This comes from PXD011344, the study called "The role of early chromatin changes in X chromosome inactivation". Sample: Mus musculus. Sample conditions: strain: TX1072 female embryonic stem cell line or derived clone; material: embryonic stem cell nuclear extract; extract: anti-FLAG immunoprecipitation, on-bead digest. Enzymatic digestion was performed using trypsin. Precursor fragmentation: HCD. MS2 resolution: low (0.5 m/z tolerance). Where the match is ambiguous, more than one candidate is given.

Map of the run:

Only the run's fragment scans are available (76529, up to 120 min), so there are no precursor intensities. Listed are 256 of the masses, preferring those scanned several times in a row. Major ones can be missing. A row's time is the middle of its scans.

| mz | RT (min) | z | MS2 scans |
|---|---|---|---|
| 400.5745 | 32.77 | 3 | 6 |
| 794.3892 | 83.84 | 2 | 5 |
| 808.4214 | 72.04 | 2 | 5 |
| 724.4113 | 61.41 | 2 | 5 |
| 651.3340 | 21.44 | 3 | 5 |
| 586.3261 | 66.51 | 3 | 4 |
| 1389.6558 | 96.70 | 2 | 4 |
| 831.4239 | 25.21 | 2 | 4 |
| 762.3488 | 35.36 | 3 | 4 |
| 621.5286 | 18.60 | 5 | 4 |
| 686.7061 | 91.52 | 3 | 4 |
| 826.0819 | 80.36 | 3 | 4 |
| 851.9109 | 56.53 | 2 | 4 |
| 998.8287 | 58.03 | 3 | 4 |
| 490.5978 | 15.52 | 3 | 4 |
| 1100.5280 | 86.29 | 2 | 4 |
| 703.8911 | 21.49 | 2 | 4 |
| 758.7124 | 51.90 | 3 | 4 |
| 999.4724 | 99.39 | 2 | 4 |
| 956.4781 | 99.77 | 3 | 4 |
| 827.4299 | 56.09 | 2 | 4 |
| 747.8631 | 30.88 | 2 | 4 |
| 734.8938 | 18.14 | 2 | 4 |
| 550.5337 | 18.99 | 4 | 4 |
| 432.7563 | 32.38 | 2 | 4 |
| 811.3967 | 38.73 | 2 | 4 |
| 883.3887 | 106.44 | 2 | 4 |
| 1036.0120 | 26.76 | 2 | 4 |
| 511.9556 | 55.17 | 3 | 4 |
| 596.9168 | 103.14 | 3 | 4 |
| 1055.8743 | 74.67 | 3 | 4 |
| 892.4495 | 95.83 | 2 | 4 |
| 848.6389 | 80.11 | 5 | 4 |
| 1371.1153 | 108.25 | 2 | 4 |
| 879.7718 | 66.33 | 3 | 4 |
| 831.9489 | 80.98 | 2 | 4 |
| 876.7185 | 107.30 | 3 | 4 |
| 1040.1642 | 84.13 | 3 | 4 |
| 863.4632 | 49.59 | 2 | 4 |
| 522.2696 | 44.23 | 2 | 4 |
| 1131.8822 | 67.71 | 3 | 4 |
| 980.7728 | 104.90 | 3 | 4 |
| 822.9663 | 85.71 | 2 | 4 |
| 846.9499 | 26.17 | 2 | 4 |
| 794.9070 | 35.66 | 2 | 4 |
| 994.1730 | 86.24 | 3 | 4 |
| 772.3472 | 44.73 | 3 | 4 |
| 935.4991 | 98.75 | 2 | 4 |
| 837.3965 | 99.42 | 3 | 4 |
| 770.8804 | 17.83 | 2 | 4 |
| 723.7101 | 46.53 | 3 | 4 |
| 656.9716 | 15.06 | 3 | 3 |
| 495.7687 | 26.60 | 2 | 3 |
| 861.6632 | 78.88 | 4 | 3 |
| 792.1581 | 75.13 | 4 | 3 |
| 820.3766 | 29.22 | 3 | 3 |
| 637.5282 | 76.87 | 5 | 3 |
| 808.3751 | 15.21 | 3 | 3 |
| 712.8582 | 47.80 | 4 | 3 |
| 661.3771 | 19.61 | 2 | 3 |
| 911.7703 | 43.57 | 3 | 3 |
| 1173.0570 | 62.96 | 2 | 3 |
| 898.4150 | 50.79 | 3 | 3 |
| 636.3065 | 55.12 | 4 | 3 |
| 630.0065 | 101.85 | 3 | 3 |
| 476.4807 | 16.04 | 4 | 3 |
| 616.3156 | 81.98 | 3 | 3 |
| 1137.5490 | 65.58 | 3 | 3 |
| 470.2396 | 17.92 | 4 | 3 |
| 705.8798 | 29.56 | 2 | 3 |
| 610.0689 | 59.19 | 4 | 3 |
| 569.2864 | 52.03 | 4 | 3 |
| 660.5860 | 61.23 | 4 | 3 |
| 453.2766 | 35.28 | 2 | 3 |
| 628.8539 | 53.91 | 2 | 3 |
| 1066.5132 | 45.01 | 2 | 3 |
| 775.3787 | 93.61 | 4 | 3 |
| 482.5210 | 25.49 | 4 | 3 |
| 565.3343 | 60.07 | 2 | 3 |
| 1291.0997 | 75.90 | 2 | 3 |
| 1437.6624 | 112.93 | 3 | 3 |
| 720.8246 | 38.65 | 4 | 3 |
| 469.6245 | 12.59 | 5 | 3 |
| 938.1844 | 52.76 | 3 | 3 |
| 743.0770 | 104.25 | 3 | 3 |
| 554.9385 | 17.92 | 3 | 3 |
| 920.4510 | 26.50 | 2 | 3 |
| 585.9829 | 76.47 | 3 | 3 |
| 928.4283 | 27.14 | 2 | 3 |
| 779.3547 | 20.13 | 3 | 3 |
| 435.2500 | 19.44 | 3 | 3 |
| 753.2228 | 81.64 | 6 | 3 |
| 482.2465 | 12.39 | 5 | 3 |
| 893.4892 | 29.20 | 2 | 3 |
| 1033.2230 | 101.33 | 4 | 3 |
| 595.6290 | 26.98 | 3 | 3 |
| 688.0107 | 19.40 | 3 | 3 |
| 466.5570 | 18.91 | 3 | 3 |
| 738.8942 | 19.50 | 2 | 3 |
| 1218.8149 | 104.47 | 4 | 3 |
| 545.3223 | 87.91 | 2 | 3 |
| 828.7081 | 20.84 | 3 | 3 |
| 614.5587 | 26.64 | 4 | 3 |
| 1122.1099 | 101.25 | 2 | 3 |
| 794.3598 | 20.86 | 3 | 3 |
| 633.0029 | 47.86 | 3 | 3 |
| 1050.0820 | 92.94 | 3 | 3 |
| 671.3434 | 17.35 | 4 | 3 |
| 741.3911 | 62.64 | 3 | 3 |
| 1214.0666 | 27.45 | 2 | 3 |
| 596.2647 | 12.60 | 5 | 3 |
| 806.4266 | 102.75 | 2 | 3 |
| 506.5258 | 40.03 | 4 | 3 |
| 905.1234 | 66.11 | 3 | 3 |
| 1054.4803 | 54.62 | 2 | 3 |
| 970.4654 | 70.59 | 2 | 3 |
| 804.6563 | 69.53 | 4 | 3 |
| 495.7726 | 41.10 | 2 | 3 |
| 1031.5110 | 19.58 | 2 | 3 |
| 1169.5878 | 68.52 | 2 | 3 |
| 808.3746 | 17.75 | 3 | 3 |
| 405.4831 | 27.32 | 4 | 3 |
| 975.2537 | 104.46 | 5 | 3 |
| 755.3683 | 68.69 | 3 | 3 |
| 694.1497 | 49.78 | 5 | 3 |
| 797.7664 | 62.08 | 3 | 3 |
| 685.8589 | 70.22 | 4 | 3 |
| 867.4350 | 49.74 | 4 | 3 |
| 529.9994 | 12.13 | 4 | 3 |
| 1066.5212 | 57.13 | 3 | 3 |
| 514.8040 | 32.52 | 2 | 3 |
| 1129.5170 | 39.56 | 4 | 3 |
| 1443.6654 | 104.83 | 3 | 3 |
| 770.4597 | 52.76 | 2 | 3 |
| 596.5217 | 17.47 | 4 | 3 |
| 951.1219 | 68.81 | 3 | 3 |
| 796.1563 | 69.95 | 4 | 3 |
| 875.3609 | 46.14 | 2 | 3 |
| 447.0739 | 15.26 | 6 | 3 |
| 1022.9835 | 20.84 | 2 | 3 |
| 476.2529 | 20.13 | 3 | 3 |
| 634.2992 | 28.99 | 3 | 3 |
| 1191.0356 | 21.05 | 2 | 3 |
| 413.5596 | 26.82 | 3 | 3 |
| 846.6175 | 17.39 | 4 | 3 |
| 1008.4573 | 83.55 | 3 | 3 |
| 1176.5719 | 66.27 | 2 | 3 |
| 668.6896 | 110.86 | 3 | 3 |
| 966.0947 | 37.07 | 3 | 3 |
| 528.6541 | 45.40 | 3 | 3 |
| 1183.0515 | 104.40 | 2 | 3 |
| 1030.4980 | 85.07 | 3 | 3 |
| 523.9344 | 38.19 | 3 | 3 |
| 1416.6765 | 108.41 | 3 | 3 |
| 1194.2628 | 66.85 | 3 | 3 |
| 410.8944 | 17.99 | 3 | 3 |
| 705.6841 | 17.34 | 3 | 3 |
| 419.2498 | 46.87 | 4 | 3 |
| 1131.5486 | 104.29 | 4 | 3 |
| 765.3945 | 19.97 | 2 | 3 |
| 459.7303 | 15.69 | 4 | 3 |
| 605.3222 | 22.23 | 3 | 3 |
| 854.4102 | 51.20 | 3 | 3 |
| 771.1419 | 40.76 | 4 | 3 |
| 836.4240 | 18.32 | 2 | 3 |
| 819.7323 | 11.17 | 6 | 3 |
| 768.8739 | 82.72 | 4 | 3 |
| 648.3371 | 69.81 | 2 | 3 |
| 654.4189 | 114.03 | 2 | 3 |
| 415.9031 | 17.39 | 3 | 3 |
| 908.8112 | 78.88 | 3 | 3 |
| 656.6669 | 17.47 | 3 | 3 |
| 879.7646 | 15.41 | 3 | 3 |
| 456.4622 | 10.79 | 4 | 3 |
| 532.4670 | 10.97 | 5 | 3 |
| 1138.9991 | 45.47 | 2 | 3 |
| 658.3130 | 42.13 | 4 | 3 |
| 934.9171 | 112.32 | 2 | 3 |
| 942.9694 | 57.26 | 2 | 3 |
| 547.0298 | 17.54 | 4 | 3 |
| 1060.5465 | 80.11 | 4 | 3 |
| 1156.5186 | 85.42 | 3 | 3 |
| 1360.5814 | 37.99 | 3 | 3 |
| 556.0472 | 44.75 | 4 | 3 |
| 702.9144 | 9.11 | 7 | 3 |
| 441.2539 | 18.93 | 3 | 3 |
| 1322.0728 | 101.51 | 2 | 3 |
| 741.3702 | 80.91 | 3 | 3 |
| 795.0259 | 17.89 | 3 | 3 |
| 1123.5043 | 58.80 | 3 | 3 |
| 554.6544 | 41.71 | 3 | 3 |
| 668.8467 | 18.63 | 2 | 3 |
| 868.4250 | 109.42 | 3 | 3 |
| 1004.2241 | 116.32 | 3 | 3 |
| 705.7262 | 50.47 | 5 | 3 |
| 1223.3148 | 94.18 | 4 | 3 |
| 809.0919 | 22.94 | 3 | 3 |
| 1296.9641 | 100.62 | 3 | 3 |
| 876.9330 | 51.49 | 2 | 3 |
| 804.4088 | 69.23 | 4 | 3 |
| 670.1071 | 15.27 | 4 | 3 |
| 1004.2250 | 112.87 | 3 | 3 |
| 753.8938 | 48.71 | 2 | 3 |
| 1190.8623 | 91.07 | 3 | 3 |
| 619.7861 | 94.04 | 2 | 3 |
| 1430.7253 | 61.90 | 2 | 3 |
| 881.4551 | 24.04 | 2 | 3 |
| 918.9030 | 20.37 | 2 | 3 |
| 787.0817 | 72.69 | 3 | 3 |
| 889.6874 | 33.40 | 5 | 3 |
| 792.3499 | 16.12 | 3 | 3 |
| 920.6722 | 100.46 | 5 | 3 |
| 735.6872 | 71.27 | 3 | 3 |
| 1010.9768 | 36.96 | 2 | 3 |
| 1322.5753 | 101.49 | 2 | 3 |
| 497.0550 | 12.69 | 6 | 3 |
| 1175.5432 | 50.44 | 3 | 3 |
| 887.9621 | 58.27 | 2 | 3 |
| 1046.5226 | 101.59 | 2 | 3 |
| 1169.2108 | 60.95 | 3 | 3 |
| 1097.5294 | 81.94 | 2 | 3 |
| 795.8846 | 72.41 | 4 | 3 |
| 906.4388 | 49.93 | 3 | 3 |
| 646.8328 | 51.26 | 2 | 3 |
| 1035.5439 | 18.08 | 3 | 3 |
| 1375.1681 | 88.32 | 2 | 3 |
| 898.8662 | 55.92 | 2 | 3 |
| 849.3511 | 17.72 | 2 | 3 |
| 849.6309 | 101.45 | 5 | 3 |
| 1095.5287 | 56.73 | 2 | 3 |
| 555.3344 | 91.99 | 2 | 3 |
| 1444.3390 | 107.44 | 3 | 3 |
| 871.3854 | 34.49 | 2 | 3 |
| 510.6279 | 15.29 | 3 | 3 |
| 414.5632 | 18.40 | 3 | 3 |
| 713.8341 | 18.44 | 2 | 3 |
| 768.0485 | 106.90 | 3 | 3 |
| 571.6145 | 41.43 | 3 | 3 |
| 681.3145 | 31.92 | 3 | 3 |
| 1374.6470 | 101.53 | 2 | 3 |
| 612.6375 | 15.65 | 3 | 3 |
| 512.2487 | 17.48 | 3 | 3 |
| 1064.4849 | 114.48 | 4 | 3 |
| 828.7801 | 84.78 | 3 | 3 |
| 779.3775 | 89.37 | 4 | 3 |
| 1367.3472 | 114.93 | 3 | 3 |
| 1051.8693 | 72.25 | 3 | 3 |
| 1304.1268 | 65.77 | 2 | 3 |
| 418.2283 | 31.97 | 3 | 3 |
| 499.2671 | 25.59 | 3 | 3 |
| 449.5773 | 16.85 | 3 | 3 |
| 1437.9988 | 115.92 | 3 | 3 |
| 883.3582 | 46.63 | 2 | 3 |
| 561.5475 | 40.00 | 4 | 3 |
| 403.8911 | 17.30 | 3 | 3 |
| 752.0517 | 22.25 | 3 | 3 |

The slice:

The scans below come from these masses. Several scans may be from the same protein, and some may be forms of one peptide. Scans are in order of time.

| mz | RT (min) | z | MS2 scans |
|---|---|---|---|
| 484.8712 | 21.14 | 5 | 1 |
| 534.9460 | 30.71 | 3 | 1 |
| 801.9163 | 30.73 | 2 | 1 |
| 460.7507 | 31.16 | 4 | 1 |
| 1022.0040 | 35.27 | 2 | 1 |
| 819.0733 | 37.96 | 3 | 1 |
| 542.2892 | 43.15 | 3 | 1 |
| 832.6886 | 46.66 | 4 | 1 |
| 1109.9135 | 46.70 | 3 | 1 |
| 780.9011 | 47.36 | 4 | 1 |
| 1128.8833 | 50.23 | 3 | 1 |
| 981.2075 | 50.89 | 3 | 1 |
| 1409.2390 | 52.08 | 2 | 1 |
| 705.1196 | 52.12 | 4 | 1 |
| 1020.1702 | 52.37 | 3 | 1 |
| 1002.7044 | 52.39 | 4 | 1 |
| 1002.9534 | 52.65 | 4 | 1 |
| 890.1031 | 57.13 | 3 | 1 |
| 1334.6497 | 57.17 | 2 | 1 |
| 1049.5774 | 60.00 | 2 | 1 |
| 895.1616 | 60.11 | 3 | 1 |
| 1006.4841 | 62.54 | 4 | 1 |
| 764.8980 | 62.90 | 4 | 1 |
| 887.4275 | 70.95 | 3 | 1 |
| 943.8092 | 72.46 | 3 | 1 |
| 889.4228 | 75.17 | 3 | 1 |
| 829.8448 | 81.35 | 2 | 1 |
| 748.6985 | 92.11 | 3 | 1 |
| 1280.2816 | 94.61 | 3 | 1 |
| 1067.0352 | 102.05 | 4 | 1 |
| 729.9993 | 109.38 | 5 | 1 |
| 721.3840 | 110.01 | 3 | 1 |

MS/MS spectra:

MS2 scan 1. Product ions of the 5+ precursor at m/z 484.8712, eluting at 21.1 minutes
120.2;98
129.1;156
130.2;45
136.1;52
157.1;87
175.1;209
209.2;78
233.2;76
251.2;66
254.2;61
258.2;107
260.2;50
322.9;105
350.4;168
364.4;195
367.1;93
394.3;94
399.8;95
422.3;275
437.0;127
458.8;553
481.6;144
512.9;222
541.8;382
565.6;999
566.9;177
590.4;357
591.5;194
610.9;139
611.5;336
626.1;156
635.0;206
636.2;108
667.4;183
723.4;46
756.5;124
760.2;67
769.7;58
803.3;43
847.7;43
Peak identities: y1 +R 175.1; y4++ +LAR 258.2; y5++ +E 322.9; y13+++ 512.9; y14+++ +S 541.8; y15++ +A 847.7; y15+++ 565.6; y16+++ +H 611.5; y17+++ +A 635.0; y18+++ +P 667.4; y20+++ +PA 723.4; b2 +RP 254.2; b4 +PA 422.3; b5++ +P 260.2; b6 +A 590.4; b7++ +H 364.4; b8++ +A 399.8; y1-H2O 157.1; y6-NH3 756.5; a1 129.1; a4 394.3; precursor-H2O^5 481.6
Match: RPPAPAHASPIRAPEVEELARR
Conf.: 0.99
Source protein: Nestin (Nes, Q6P5H2)

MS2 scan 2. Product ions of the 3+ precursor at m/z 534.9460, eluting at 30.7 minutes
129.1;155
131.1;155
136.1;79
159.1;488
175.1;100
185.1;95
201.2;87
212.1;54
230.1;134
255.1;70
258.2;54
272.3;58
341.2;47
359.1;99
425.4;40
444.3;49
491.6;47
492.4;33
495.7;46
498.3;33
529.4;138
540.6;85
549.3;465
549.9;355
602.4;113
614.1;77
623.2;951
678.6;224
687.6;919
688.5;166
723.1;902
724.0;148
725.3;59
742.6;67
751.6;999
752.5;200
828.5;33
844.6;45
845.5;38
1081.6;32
Peak identities: y1 +R 175.1; y2 +P 272.3; y4 +AT 444.3; y6 +GT 602.4; y8 +LE 844.6; y10++ +PR 549.3; y11++ +F 623.2; y12++ +E 687.6; y13++ +A 723.1; y14++ +G 751.6; b2 +TG 159.1; b3 +A 230.1; b4 +E 359.1; y2-NH3 255.1; y10-H2O++ 540.6; y11-H2O++ 614.1; y12-H2O++ 678.6; y14-H2O++ 742.6; b3-H2O 212.1; b4-H2O 341.2; a2 131.1
Match: TGAEFPRLEGTATPR
Conf.: 0.99
Source protein: Protein MCM10 homolog (Mcm10, Q0VBD2)

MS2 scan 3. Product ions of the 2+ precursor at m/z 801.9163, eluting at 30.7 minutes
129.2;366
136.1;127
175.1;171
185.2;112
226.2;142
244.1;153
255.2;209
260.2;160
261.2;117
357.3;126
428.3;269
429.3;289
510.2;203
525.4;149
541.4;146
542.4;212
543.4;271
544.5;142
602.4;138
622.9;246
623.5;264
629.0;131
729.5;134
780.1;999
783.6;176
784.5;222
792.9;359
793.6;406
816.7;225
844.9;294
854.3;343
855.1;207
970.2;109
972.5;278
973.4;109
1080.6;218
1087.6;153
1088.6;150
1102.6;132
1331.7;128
Same neutral mass as scan 2, in a different charge state and at about the same time. Shared peaks include that scan's y1, y6 and y11++.
Peak identities: y1 +R 175.1; y6 602.4; y11++ 622.9; b13 1331.7; y2-NH3 255.2; y7-H2O++ 357.3; y10-NH3 1080.6; b8-H2O 854.3; precursor-H2O++ 792.9
Match: TGAEFPRLEGTATPR
Conf.: 0.90
Source protein: Protein MCM10 homolog (Mcm10, Q0VBD2)

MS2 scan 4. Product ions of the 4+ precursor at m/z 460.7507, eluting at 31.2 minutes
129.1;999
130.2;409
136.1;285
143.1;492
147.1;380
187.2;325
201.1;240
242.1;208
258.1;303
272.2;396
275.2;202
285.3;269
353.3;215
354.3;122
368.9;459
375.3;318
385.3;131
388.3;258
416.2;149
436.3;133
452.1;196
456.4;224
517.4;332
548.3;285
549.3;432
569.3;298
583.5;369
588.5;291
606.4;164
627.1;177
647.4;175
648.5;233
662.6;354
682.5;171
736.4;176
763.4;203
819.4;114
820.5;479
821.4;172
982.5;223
Peak identities: y1 +K 147.1; y2 +Q 275.2; y3 +L 388.3; y4 +E 517.4; y5 +A 588.5; b3 +SKH 353.3; b5 +TD 569.3; b5++ 285.3; b6 +I 682.5; b10+++ 375.3; b11++ +E 627.1; b12++ +A 662.6; y1-H2O 129.1; b4-H2O 436.3; precursor-H2O++++ 456.4
Match: SKHTDILKEAEAELQK
Conf.: 0.99
Source protein: Protein MCM10 homolog (Mcm10, Q0VBD2)

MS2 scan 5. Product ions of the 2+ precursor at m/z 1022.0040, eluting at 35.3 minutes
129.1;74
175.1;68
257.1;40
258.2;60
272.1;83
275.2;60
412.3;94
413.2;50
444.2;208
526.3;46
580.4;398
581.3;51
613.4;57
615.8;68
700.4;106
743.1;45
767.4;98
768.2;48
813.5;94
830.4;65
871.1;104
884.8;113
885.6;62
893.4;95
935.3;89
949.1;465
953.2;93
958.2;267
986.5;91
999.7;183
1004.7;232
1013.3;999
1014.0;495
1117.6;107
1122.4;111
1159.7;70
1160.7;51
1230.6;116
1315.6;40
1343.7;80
Peak identities: y2 +QK 275.2; y3 +H 412.3; y4 +N 526.3; y5 +S 613.4; y6 +S 700.4; y7 +L 813.5; y11 1315.6; b4 444.2; b9 986.5; b10 +M 1117.6; b11 +I 1230.6; b11++ 615.8; b12 +L 1343.7; b17++ 949.1; y2-H2O 257.1; y2-NH3 258.2; y17-H2O++ 935.3; precursor-H2O++ 1013.3
Match: RATDNGLEEMILSSNHQK
Conf.: 0.99
Source protein: Zinc finger CCCH-type antiviral protein 1 (Zc3hav1, Q3UPF5)

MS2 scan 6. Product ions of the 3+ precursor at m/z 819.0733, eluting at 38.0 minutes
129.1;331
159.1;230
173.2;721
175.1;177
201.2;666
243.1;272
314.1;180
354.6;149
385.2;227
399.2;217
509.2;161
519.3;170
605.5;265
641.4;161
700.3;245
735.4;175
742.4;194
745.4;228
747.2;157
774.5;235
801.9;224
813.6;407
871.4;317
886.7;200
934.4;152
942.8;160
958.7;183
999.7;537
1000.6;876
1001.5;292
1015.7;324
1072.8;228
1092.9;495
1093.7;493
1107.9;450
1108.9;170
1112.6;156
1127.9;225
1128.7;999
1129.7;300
Peak identities: y1 +R 175.1; y3 +PL 385.2; y5 +QQ 641.4; y6 +T 742.4; y7 +E 871.4; y15++ 942.8; y18++ +GQD 1092.9; y19++ +A 1127.9; b2 +SL 201.2; b7 700.3; a2 173.2; y8 or y16++ 999.7
Match: SLAGQDQEEQKLEQETQQPLR
Conf.: 0.99
Source protein: Nestin (Nes, Q6P5H2)

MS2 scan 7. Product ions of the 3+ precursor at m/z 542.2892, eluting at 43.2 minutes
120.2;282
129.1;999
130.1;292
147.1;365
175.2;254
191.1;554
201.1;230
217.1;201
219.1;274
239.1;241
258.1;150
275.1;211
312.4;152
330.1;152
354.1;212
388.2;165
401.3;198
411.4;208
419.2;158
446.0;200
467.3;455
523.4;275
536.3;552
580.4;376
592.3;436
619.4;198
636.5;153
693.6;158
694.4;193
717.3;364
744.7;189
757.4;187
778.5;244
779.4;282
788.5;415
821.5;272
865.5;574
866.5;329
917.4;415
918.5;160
Relative to scan 4, this peptide measures about 215.13 Da lighter. The peaks in common include that scan's y1, y2 and y3. Moved by the same mass: that scan's b5 to 354.1 (b3 here), b6 to 467.3 (b4 here).
Peak identities: y1 +K 147.1; y2 +Q 275.1; y3 +L 388.2; y6 +EAE 717.3; y7 +A 788.5; y8 +E 917.4; y9++ +K 523.4; y11++ +IL 636.5; y13++ +TD 744.7; b2 +HT 239.1; b2++ 120.2; b3 +D 354.1; b4 +I 467.3; b7++ +LKE 419.2; b11++ 619.4; y1-H2O 129.1; y2-NH3 258.1; precursor-H2O+++ 536.3; y8 13C 918.5
Match: HTDILKEAEAELQK
Conf.: 0.99
Source protein: Protein MCM10 homolog (Mcm10, Q0VBD2)

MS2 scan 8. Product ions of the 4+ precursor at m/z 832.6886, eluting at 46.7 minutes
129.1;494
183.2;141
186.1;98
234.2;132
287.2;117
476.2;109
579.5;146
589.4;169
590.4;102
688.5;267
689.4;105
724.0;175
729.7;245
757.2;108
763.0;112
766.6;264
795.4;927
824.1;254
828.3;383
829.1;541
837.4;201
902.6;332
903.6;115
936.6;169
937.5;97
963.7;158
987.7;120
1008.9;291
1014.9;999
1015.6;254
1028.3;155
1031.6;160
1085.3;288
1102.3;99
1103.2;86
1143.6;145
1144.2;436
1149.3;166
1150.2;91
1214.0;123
Peak identities: y2 +SK 234.2; y4 +LE 476.2; y5 +L 589.4; y6 +V 688.5; y8 +TI 902.6; y9 +E 1031.6; y19++ 1102.3; y26+++ 1014.9; b3 +TGK 287.2; b17++ 963.7; b18++ +E 1028.3; b19++ +N 1085.3; b19+++ 724.0; b20++ +Q 1149.3; b20+++ 766.6; y1-H2O 129.1; b21++ or y21-H2O++ 1214.0; precursor-H2O++++ 828.3; y6 13C 689.4; y8 13C 903.6
Match: TGKPLEKENQESLRSLDENQETIVLLESK
Conf.: 0.90
Source protein: Nestin (Nes, Q6P5H2)

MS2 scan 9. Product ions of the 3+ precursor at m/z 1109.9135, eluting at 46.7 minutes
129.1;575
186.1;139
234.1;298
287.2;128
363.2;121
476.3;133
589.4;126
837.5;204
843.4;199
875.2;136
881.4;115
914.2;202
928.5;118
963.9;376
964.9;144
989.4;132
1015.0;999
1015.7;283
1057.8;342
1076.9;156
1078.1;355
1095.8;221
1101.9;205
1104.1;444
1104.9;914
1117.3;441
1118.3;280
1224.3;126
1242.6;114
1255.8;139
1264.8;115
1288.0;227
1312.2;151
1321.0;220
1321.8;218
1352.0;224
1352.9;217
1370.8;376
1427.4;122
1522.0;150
The same neutral mass as scan 8, at another charge and at about the same time. Shared peaks include that scan's b3, b17++, y2, y4, y5, y19++ and y26+++.
Peak identities: y2 +SK 234.1; y3 +E 363.2; y4 +L 476.3; y5 +L 589.4; y19++ 1101.9; y22++ +ENQ 1288.0; y23++ +K 1352.0; y26+++ +PLE 1015.0; b3 +TGK 287.2; b17++ 963.9; b22+++ 843.4; b23++ +I 1321.0; b24+++ +V 914.2; b26+++ +LL 989.4; y1-H2O 129.1; y16-H2O++ 928.5; precursor-H2O+++ 1104.1
Match: TGKPLEKENQESLRSLDENQETIVLLESK
Conf.: 0.90
Source protein: Nestin (Nes, Q6P5H2)

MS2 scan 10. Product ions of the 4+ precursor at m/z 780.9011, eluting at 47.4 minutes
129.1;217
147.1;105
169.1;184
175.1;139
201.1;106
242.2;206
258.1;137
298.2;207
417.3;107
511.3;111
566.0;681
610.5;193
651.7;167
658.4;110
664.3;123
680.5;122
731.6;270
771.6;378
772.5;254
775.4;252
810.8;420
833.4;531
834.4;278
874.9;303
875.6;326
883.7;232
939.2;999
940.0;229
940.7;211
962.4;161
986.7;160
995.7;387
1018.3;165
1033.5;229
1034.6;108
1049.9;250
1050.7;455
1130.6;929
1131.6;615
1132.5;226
Peak identities: y1 +R 175.1; y3 +LE 417.3; y7 833.4; y8 +E 962.4; y9 +A 1033.5; y10 +P 1130.6; y10++ 566.0; b3 +ALG 242.2; b6 +LVR 610.5; b16++ 731.6; b17++ +S 775.4; b18++ +A 810.8; b19++ +E 874.9; b20++ +Q 939.2; b21++ +L 995.7; b21+++ 664.3; b21-H2O++ or b10-NH3 986.7; y7 13C 834.4; y9 13C 1034.6; y10 13C 1131.6
Match: ALGLVRPKPAGGTAGDSAEQLPAEPCSELER via the M+1 peak
Conf.: 0.40
Alternative assignments: something unlisted (0.60)
Source protein: Caspase recruitment domain-containing protein 10 (Card10, P58660), if the peptide is right

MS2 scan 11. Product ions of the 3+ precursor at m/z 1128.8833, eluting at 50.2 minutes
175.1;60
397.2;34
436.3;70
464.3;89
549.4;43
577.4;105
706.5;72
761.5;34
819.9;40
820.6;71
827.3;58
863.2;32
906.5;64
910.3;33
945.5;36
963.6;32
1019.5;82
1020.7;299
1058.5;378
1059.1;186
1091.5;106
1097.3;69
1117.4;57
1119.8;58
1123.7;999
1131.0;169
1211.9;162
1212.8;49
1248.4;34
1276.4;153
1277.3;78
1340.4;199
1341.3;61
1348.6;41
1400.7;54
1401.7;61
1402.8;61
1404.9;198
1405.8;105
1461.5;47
Peak identities: y1 +R 175.1; y6 761.5; y8 +EE 1019.5; y11 +AEE 1348.6; y20++ 1211.9; y21++ +E 1276.4; y22++ +K 1340.4; y23++ +E 1404.9; y24++ +L 1461.5; y25+++ +H 1020.7; y26+++ +N 1058.5; y27+++ +V 1091.5; b4 464.3; b5 +L 577.4; b6 +E 706.5; b8 +KE 963.6; b15++ 906.5; b21++ 1248.4; a4 436.3; a5 549.4
Match: IVNHLEKESQEFLRSPEAEEEEEQVMVR
Conf.: 0.90
Source protein: Nestin (Nes, Q6P5H2)

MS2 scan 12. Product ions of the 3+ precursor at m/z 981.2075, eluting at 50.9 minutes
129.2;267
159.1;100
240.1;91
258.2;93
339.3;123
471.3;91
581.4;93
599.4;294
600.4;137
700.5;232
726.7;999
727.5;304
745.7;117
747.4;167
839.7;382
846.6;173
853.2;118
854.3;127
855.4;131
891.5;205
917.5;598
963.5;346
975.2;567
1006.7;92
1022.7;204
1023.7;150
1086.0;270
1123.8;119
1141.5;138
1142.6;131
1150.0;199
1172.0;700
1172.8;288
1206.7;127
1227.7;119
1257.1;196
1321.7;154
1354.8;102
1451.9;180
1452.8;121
Peak identities: y6 727.5; y12 1354.8; y13 +P 1451.9; y13++ 726.7; y22++ 1172.0; b5 471.3; b6 +Q 599.4; b11 1022.7; b15++ 745.7; y1-H2O 129.2; y2-H2O 258.2; b6-H2O 581.4; y7 or y15++ 855.4; precursor-H2O+++ 975.2; b6 13C 600.4; b11 13C 1023.7; y13 13C 1452.8
Match: AASIKQPPGTAPLQEPPDSSLQPLLKEK via the M+1 peak
Conf.: 0.90
Source protein: Protein MCM10 homolog (Mcm10, Q0VBD2)

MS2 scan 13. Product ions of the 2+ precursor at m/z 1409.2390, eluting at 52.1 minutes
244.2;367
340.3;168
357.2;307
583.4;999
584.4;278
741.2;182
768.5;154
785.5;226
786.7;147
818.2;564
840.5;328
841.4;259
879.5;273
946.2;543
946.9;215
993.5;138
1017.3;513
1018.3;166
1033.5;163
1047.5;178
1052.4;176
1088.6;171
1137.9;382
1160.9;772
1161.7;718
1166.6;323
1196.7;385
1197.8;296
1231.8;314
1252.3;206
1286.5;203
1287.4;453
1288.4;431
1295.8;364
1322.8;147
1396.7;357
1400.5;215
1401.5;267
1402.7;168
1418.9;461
Peak identities: y2 +PK 244.2; y5 +PEL 583.4; y8 +SGI 840.5; y12 1196.7; y14 +EA 1396.7; y20++ 1017.3; b7 785.5; b20++ 1033.5; b23++ +GIP 1166.6; b7-NH3 768.5; y3-NH3 or b3-NH3 340.3; b3 or y3 357.2; precursor-H2O++ 1400.5; y5 13C 584.4; y12 13C 1197.8
Match: IDQGLEEPGKEPKEAGALDSGIPELPK
Conf.: 0.90
Source protein: Nestin (Nes, Q6P5H2)

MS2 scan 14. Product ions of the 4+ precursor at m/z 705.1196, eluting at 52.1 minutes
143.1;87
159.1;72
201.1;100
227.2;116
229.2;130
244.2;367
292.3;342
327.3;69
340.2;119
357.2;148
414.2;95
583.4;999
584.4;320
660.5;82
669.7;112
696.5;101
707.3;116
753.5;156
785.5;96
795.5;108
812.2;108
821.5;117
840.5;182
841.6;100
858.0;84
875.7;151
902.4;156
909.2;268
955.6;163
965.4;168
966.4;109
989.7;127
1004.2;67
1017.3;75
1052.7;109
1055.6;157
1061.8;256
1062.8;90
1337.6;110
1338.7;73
Same neutral mass as scan 13, at another charge and at about the same time. Shared peaks include that scan's b7, y2, y5 and y20++.
Peak identities: y2 +PK 244.2; y5 +PEL 583.4; y5++ 292.3; y6 +I 696.5; y7 +G 753.5; y9 +DS 955.6; y20++ 1017.3; y26+++ 902.4; b2 +ID 229.2; b4 +QG 414.2; b7 +LEE 785.5; b17++ 875.7; b19++ +LD 989.7; b21++ +SG 1061.8; y2-NH3 227.2; b21-H2O++ 1052.7; a2 201.1; b3-NH3 or y3-NH3 340.2; b3 or y3 357.2; y24+++ or b24+++ 821.5; y5 13C 584.4
Match: IDQGLEEPGKEPKEAGALDSGIPELPK
Conf.: 0.99
Source protein: Nestin (Nes, Q6P5H2)

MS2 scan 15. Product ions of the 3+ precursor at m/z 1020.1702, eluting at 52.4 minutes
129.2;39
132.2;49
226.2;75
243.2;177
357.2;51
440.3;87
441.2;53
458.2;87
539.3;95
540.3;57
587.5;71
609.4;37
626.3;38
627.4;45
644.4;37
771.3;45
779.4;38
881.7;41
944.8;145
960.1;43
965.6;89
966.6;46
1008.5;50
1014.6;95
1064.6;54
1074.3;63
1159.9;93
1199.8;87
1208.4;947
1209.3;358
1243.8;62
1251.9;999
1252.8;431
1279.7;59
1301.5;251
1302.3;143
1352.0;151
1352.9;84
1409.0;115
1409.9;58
Peak identities: y7 779.4; y9 +SV 965.6; y10 +V 1064.6; y12 +SQ 1279.7; y17++ 944.8; y20++ +SGD 1074.3; y22++ +GN 1159.9; y23++ +P 1208.4; y24++ +S 1251.9; y25++ +V 1301.5; y26++ +T 1352.0; y27++ +N 1409.0; b2 +NQ 243.2; b3 +N 357.2; b4 +T 458.2; b6 +VS 644.4; b2-NH3 226.2; b5-H2O 539.3; b6-H2O 626.3; b6-NH3 627.4; b17-H2O++ 881.7; precursor-H2O+++ 1014.6; y9 13C 966.6
Match: NQNTVSPGNSGDRPQQVSQVSVEAFSGLR
Conf.: 0.90
Source protein: Protein MCM10 homolog (Mcm10, Q0VBD2)

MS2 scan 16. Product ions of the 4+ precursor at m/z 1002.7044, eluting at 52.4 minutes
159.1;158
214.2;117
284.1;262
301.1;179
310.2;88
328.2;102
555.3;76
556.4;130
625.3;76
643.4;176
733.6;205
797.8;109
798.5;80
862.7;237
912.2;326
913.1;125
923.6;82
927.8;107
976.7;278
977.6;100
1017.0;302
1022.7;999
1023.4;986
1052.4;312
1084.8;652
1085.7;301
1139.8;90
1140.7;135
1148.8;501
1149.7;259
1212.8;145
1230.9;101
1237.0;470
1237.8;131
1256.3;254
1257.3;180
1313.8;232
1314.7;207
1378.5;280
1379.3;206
Peak identities: y12++ 733.6; y13++ +E 797.8; y14++ +E 862.7; y16++ +EV 976.7; y18++ +CL 1084.8; y19++ +Q 1148.8; y20++ +Q 1212.8; y21++ +S 1256.3; y22++ +D 1313.8; y23++ +E 1378.5; y27+++ 1022.7; y33+++ 1237.0; b2 +WN 301.1; b2-NH3 284.1; b9-NH3 1023.4; y15++ or b17-H2O++ 912.2; immonium W 159.1
Match: WNPETVESPGGVEDSQQCLEVEEGPEREQHQESLR
Conf.: 0.90
Source protein: Nestin (Nes, Q6P5H2)

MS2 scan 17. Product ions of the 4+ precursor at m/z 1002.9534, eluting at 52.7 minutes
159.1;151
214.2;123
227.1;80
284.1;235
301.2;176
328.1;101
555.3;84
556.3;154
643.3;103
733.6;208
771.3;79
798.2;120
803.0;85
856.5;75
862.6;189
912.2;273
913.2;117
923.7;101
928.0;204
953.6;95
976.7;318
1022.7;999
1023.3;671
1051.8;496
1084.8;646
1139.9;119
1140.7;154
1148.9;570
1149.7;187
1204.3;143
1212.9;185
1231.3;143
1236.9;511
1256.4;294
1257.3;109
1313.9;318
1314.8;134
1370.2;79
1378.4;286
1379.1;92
Peak identities: y12++ 733.6; y13++ +E 798.2; y14++ +E 862.6; y16++ +EV 976.7; y18++ +CL 1084.8; y19++ +Q 1148.9; y20++ +Q 1212.9; y21++ +S 1256.4; y22++ +D 1313.9; y23++ +E 1378.4; y27+++ 1022.7; y28+++ +S 1051.8; y33+++ 1236.9; b2 +WN 301.2; b7 856.5; b2-NH3 284.1; y15++ or b17-H2O++ 912.2; immonium W 159.1
Match: WNPETVESPGGVEDSQQCLEVEEGPEREQHQESLR via the M+1 peak
Conf.: 0.50
Alternative assignments: WNPETVESPGGVEDSQQ[Deamidated]CLEVEEGPEREQHQESLR (0.10); WNPETVESPGGVEDSQQCLEVEEGPEREQ[Deamidated]HQESLR (0.05); WNPETVESPGGVEDSQQCLEVEEGPEREQHQ[Deamidated]ESLR (0.05); something unlisted (0.30)
Source protein: Nestin (Nes, Q6P5H2), if the peptide is right

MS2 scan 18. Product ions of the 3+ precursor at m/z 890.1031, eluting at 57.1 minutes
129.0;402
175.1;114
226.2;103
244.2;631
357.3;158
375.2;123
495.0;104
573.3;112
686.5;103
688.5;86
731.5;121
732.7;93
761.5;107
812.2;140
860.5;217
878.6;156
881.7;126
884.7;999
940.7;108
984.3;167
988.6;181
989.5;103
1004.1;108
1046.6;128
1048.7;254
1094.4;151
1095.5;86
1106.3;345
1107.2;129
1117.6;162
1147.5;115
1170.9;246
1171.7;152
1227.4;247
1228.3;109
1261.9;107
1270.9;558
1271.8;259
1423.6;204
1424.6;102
Peak identities: y1 +R 175.1; y3 +SL 375.2; y6 +NLE 731.5; y7 +E 860.5; y8 +K 988.6; y8++ 495.0; y9 +E 1117.6; y13++ 761.5; y14++ +T 812.2; y16++ +QE 940.7; y17++ +S 984.3; y18++ +E 1048.7; y19++ +D 1106.3; y20++ +E 1170.9; y21++ +L 1227.4; y22++ +S 1270.9; b5 573.3; b9 1046.6; b10 +T 1147.5; y3-H2O 357.3; y22-H2O++ 1261.9; y8 13C 989.5
Match: KSLEDESQETFGSLEKENLESLR
Conf.: 0.99
Source protein: Nestin (Nes, Q6P5H2)

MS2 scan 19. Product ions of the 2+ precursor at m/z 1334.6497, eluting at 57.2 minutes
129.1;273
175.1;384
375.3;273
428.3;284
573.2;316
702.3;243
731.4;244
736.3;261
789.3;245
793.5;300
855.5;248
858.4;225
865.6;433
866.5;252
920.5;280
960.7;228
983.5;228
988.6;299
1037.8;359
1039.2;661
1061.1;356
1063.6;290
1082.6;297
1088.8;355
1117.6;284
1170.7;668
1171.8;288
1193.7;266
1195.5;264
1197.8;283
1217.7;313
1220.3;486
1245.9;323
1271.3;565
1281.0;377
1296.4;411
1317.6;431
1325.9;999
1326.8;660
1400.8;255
The same neutral mass as scan 18, at another charge and at about the same time. The peaks in common include that scan's b5, y1, y3, y6, y8, y9 and y20++.
Peak identities: y1 +R 175.1; y3 +SL 375.3; y6 +NLE 731.4; y8 +KE 988.6; y9 +E 1117.6; y11 +SL 1317.6; y20++ 1170.7; b5 573.2; b6 +E 702.3; b7 +S 789.3; precursor-H2O++ 1325.9
Match: KSLEDESQETFGSLEKENLESLR
Conf.: 0.99
Source protein: Nestin (Nes, Q6P5H2)

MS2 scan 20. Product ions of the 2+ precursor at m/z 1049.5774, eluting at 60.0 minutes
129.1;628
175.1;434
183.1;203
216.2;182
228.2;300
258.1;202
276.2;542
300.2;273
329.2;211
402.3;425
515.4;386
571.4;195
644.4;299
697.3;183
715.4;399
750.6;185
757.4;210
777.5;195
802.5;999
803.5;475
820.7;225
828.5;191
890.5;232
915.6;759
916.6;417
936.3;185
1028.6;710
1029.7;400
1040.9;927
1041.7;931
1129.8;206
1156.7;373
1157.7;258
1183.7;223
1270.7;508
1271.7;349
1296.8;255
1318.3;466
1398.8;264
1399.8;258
Peak identities: y1 +R 175.1; y4 +GGL 402.3; y5 +L 515.4; y6 +E 644.4; y7 +A 715.4; y8 +S 802.5; y9 +L 915.6; y10 +L 1028.6; y11 +Q 1156.7; y12 +N 1270.7; y13 +Q 1398.8; y17++ 936.3; b2 +VK 228.2; b3 +T 329.2; b5 +LE 571.4; b7 +EQ 828.5; b10 +NQL 1183.7; b11 +L 1296.8; precursor-H2O++ 1040.9; y8 13C 803.5; y9 13C 916.6; y10 13C 1029.7; y11 13C 1157.7; y12 13C 1271.7; y13 13C 1399.8
Match: VKTLEEQNQLLSAELGGLR
Conf.: 0.99
Source protein: Nestin (Nes, Q6P5H2)

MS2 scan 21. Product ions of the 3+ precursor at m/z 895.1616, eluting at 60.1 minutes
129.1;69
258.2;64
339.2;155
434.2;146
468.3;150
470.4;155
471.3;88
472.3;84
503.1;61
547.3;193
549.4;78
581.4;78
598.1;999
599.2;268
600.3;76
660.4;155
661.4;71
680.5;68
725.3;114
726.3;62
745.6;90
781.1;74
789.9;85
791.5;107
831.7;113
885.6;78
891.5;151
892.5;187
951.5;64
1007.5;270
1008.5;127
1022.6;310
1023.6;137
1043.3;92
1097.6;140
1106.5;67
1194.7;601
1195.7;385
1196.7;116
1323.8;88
Peak identities: y4 470.4; y8 885.6; y10 +PD 1097.6; y10++ 549.4; y11 +P 1194.7; y11++ 598.1; y12 +E 1323.8; y15++ +PLQ 831.7; y20++ 1043.3; y22+++ +KQ 781.1; b10 951.5; b11 +A 1022.6; b15++ 745.6; y1-H2O 129.1; b11 13C 1023.6; y11 13C 1195.7
Match: AASIKQPPGTAPLQEPPDSSLQPLLK
Conf.: 0.90
Source protein: Protein MCM10 homolog (Mcm10, Q0VBD2)

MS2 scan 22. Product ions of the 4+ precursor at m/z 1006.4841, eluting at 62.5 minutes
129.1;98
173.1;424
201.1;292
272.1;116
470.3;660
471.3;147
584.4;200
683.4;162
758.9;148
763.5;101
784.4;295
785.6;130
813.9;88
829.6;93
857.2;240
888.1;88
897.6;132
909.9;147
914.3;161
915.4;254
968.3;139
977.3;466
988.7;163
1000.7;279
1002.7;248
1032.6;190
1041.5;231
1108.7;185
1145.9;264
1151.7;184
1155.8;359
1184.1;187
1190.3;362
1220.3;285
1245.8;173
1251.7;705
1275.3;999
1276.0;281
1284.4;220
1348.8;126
Peak identities: y4 470.3; y5 +N 584.4; y6 +V 683.4; y7 +T 784.4; y8 +M 915.4; y17++ 977.3; y18++ +Q 1041.5; y20++ +TQ 1155.8; y21++ +E 1220.3; y21+++ 813.9; y22++ +Q 1284.4; y23++ +E 1348.8; y32+++ 1251.7; b2 +SL 201.1; b3 +A 272.1; y1-H2O 129.1; b22-H2O++ 1245.8; a2 173.1; y33+++ or y22-H2O++ 1275.3; y4 13C 471.3; y7 13C 785.6
Match: SLAGQDQEEQKLEQETQQPLRAVEDEQMTVNPPEK
Conf.: 0.90
Source protein: Nestin (Nes, Q6P5H2)

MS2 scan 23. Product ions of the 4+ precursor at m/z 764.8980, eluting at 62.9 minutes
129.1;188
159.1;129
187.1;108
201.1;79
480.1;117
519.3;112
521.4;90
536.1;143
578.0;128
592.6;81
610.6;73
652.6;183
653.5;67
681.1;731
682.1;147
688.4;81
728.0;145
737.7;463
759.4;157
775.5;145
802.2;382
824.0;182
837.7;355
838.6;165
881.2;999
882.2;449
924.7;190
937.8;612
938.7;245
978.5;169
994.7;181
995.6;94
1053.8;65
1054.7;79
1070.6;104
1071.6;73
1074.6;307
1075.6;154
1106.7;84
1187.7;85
Peak identities: y4 519.3; y12++ 652.6; y13++ +G 681.1; y14++ +L 737.7; y15++ +E 802.2; y16++ +A 837.7; y17++ +S 881.2; y18++ +L 937.8; b9 1070.6; b9++ 536.1; b10++ +L 592.6; b13++ +LSA 728.0; immonium W 159.1; b9 13C 1071.6
Match: VKTLEEQNQLLSAELGGLRAQSGDASWR
Conf.: 0.90
Source protein: Nestin (Nes, Q6P5H2)

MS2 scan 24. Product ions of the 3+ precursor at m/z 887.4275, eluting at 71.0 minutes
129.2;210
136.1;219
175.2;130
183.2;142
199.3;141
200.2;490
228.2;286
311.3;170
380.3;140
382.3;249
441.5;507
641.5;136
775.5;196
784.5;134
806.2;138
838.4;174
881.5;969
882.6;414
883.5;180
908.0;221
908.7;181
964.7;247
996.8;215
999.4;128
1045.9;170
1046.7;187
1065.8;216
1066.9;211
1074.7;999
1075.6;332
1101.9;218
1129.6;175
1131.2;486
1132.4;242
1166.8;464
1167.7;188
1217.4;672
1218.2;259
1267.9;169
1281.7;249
Peak identities: y1 +R 175.2; y6 775.5; y14++ 908.0; y15++ +I 964.7; y16++ +Y 1045.9; y17++ +G 1074.7; y18++ +I 1131.2; y19++ +A 1166.8; y20++ +T 1217.4; b2 +NL 228.2; b3-H2O 311.3; b4-H2O 382.3; a2 200.2; precursor-H2O+++ 881.5; immonium Y 136.1
Match: NLTAIGYIWEEHTIEDHFQTSR
Conf.: 0.90
Source protein: Predicted gene 14391 (Gm6710, A2ART0)

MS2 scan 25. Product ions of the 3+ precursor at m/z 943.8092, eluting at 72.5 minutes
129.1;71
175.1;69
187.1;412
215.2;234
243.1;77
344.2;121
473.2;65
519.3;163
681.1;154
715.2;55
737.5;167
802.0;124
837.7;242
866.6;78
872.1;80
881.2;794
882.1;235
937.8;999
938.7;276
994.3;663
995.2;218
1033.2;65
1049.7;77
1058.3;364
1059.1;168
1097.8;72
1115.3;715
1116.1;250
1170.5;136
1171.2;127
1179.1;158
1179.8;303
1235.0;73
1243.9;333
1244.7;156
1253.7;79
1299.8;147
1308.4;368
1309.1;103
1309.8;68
Against scan 23, this peptide measures about 227.16 Da lighter. Recurring here: scan 23's y4, y13++, y14++, y15++, y16++ and y17++.
Peak identities: y1 +R 175.1; y4 +ASW 519.3; y13++ 681.1; y14++ +L 737.5; y15++ +E 802.0; y16++ +A 837.7; y17++ +S 881.2; y19++ +LL 994.3; y20++ +Q 1058.3; y21++ +N 1115.3; y22++ +Q 1179.1; y23++ +E 1243.9; y24++ +E 1308.4; b2 +TL 215.2; b3 +E 344.2; b4 +E 473.2; b6 +QN 715.2; y17-H2O++ 872.1; a2 187.1; y22-H2O++ or y22-NH3++ 1170.5
Match: TLEEQNQLLSAELGGLRAQSGDASWR
Conf.: 0.99
Source protein: Nestin (Nes, Q6P5H2)

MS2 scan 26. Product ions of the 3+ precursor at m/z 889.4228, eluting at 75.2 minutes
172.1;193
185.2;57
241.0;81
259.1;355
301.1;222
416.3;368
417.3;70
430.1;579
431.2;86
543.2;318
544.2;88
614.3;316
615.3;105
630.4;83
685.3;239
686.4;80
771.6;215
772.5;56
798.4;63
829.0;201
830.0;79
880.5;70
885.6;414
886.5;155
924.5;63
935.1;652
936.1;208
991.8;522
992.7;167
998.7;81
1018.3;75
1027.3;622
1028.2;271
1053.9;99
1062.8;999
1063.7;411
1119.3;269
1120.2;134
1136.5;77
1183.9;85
Peak identities: no ion series assigned
Match: no reliable match

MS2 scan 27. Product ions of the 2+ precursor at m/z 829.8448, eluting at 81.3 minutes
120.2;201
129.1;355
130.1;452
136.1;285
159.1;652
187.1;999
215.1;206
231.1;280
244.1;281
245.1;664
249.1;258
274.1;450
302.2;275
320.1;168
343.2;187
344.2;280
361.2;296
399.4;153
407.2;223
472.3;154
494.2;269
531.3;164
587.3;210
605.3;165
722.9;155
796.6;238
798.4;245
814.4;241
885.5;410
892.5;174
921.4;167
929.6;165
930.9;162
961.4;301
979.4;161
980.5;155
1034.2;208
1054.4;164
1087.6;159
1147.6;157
Peak identities: y3 +GED 320.1; y4 +S 407.2; y5 +S 494.2; y10 1054.4; b2 +FT 249.1; b6 605.3; b9 +DGD 892.5; b10 +S 979.4; y2-H2O 245.1; y3-H2O 302.2; y9-H2O 921.4; b2-H2O 231.1; b3-H2O 344.2; b6-H2O 587.3; b10-H2O 961.4; b11-H2O 1147.6; immonium W 159.1
Match: FTLSGVDGDSWSSGED
Conf.: 0.90
Source protein: Nestin (Nes, Q6P5H2)

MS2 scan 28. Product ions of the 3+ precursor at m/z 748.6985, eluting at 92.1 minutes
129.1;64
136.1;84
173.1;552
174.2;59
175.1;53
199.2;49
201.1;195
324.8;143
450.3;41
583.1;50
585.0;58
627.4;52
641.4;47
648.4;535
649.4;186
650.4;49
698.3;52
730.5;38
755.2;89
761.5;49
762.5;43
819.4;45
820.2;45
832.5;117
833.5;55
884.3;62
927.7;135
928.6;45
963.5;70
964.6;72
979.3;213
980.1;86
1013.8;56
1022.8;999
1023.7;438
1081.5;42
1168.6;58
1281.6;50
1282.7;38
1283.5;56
Peak identities: y4 450.3; y6 +PT 648.4; y6++ 324.8; y7 +L 761.5; y8 +A 832.5; y9 +M 963.5; y13++ 755.2; y14++ +E 819.4; y16++ +SE 927.7; y17++ +C 979.3; y18++ +S 1022.8; b2 +SL 201.1; b10 1168.6; b10++ 585.0; b11 +L 1281.6; b11++ 641.4; a2 173.1; y6 13C 649.4; y8 13C 833.5; b11 13C 1282.7
Match: SLSCSEEFRELMALPTFGAR
Conf.: 0.99
Source protein: Protein MCM10 homolog (Mcm10, Q0VBD2)

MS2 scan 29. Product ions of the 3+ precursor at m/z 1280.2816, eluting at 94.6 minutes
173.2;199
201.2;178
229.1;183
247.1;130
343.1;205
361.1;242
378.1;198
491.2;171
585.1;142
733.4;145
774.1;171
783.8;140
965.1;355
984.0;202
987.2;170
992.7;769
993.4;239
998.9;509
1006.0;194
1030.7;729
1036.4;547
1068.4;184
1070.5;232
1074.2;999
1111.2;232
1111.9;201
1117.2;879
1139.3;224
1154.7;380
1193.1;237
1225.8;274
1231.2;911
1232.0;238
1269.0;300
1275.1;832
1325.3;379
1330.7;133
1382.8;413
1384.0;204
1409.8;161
Peak identities: y3 +NNM 378.1; y4 +L 491.2; y6 +LE 733.4; b2 +SI 201.2; b14++ 783.8; b19++ 1070.5; b20++ +H 1139.3; b22++ +QM 1269.0; b23++ +L 1325.3; b24++ +D 1382.8; b25+++ +Q 965.1; b26+++ +T 998.9; b27+++ +L 1036.4; b28+++ +L 1074.2; b29+++ +E 1117.2; b30+++ +L 1154.7; y2-NH3 247.1; y3-NH3 361.1; a2 173.2; y20-H2O++ or b31+++ 1193.1
Match: SIDDLEEKVAHAKEENLSMHQMLDQTLLELNNM
Conf.: 0.90
Source protein: Isoform 2 of Tropomyosin alpha-1 chain (Tpm1, P58771-2) (or a close relative)

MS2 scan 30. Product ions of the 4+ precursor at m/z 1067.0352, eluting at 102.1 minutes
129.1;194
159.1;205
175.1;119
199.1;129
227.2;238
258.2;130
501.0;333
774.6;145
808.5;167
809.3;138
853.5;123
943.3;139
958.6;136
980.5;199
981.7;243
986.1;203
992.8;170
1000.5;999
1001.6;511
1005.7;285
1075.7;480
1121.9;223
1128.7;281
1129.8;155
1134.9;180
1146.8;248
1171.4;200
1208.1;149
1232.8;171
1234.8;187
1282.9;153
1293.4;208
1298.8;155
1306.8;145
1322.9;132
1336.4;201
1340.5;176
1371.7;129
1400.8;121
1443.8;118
Peak identities: y1 +R 175.1; y8 774.6; y10 +PE 1000.5; y10++ 501.0; y11 +Q 1128.7; y13 +GW 1371.7; y27+++ 958.6; b2 +LL 227.2; b8 853.5; b18++ 986.1; a2 199.1; immonium W 159.1; y10 13C 1001.6; y11 13C 1129.8
Match: LLEPCSPIPILTDAHELQPQAEGIQEAGWQPEAGTEALGR
Conf.: 0.90
Source protein: Nestin (Nes, Q6P5H2)

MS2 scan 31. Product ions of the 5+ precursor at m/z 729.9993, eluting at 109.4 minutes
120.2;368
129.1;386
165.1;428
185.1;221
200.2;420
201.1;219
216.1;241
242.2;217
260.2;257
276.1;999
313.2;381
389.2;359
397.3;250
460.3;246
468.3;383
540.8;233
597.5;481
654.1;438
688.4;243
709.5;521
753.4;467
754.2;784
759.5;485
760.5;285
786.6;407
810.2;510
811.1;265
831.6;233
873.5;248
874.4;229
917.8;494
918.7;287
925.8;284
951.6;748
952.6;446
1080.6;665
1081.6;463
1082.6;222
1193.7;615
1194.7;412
Peak identities: y2 +LK 260.2; y3 +H 397.3; y4 +A 468.3; y6 +QL 709.5; y9 +GGQ 951.6; y10 +E 1080.6; y10++ 540.8; y11 +L 1193.7; y11++ 597.5; y15++ 810.2; y17++ +SQ 917.8; y21+++ 754.2; y25+++ 925.8; b2 +FQ 276.1; b3 +L 389.2; b4 +A 460.3; b6 +VE 688.4; b7 +A 759.5; b14++ 786.6; y1-H2O 129.1; y2-H2O 242.2; immonium F 120.2; b7 13C 760.5; y9 13C 952.6; y10 13C 1081.6
Match: FQLAVEALEQEKQGLQSQIAQILEGGQQLAHLK
Conf.: 0.99
Source protein: Nestin (Nes, Q6P5H2)

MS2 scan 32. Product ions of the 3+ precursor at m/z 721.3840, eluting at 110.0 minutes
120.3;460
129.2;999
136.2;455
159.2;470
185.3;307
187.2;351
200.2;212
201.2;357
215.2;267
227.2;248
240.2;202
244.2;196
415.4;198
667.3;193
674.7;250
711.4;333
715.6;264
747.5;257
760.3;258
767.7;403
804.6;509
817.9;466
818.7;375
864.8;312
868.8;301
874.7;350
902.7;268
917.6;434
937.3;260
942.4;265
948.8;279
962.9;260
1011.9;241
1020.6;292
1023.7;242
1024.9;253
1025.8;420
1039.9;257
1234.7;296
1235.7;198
Peak identities: y6 747.5; y7 +G 804.6; y8 +L 917.6; y11 +GME 1234.7; y13++ +LW 767.7; y14++ +T 817.9; y15++ +I 874.7; y18++ +GED 1024.9; b4 415.4; b16++ 864.8; y1-H2O 129.2; precursor-H2O+++ 715.6; immonium W 159.2; y11 13C 1235.7
Match: LGEDITLWGMELGLLSMRK
Conf.: 0.90
Source protein: Inactive peptidyl-prolyl cis-trans isomerase FKBP6 (Fkbp6, Q91XW8)

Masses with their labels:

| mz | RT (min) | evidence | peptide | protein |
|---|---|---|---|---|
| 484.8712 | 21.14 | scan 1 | RPPAPAHASPIRAPEVEELARR | Nes |
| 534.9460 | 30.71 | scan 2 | TGAEFPRLEGTATPR | Mcm10 |
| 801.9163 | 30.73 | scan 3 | TGAEFPRLEGTATPR | Mcm10 |
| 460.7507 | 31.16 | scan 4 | SKHTDILKEAEAELQK | Mcm10 |
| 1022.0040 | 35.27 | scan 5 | RATDNGLEEMILSSNHQK | Zc3hav1 |
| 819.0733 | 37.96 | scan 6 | SLAGQDQEEQKLEQETQQPLR | Nes |
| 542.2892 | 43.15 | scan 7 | HTDILKEAEAELQK | Mcm10 |
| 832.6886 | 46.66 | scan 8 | TGKPLEKENQESLRSLDENQETIVLLESK | Nes |
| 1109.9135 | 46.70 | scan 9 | TGKPLEKENQESLRSLDENQETIVLLESK | Nes |
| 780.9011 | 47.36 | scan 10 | ALGLVRPKPAGGTAGDSAEQLPAEPCSELER via the M+1 peak (only a guess) | Card10, if the peptide is right |
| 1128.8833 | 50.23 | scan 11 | IVNHLEKESQEFLRSPEAEEEEEQVMVR | Nes |
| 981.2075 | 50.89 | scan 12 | AASIKQPPGTAPLQEPPDSSLQPLLKEK via the M+1 peak | Mcm10 |
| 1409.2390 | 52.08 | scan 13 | IDQGLEEPGKEPKEAGALDSGIPELPK | Nes |
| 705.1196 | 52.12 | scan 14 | IDQGLEEPGKEPKEAGALDSGIPELPK | Nes |
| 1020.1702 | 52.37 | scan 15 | NQNTVSPGNSGDRPQQVSQVSVEAFSGLR | Mcm10 |
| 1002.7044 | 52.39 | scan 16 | WNPETVESPGGVEDSQQCLEVEEGPEREQHQESLR | Nes |
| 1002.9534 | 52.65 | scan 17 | WNPETVESPGGVEDSQQCLEVEEGPEREQHQESLR via the M+1 peak (uncertain) | Nes, if the peptide is right |
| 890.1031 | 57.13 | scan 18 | KSLEDESQETFGSLEKENLESLR | Nes |
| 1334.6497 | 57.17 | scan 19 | KSLEDESQETFGSLEKENLESLR | Nes |
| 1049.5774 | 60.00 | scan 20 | VKTLEEQNQLLSAELGGLR | Nes |
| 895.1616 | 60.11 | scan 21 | AASIKQPPGTAPLQEPPDSSLQPLLK | Mcm10 |
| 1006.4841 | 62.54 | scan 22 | SLAGQDQEEQKLEQETQQPLRAVEDEQMTVNPPEK | Nes |
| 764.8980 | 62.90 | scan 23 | VKTLEEQNQLLSAELGGLRAQSGDASWR | Nes |
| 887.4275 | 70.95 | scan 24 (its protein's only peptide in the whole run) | NLTAIGYIWEEHTIEDHFQTSR | Predicted gene 14391 (A2ART0) (rests on one peptide) |
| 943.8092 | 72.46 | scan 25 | TLEEQNQLLSAELGGLRAQSGDASWR | Nes |
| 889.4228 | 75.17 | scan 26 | unlabelled | - |
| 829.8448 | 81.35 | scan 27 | FTLSGVDGDSWSSGED | Nes |
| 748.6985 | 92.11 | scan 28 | SLSCSEEFRELMALPTFGAR | Mcm10 |
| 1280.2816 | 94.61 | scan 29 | SIDDLEEKVAHAKEENLSMHQMLDQTLLELNNM | Tpm1 (or a close relative) |
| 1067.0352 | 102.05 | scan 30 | LLEPCSPIPILTDAHELQPQAEGIQEAGWQPEAGTEALGR | Nes |
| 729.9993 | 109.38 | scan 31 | FQLAVEALEQEKQGLQSQIAQILEGGQQLAHLK | Nes |
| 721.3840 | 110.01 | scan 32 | LGEDITLWGMELGLLSMRK | Fkbp6 |

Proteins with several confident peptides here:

- Scans 1, 6, 8, 9, 11, 13, 14, 16, 18, 19, 20, 22, 23, 25, 27, 30 and 31: 14 peptides of Nestin (Nes, Q6P5H2). These scans cover residues 26-53, 161-182, 261-293, 827-855, 949-976, 1009-1066, 1181-1215, 1390-1416, 1476-1515 and 1849-1864 of its 1864 residues. Scan 17 may belong here too.
- Scans 2, 3, 4, 7, 12, 15, 21 and 28: 7 peptides of Protein MCM10 homolog (Mcm10, Q0VBD2). These scans cover residues 132-159, 242-270, 527-546, 622-636 and 749-764 of its 885 residues.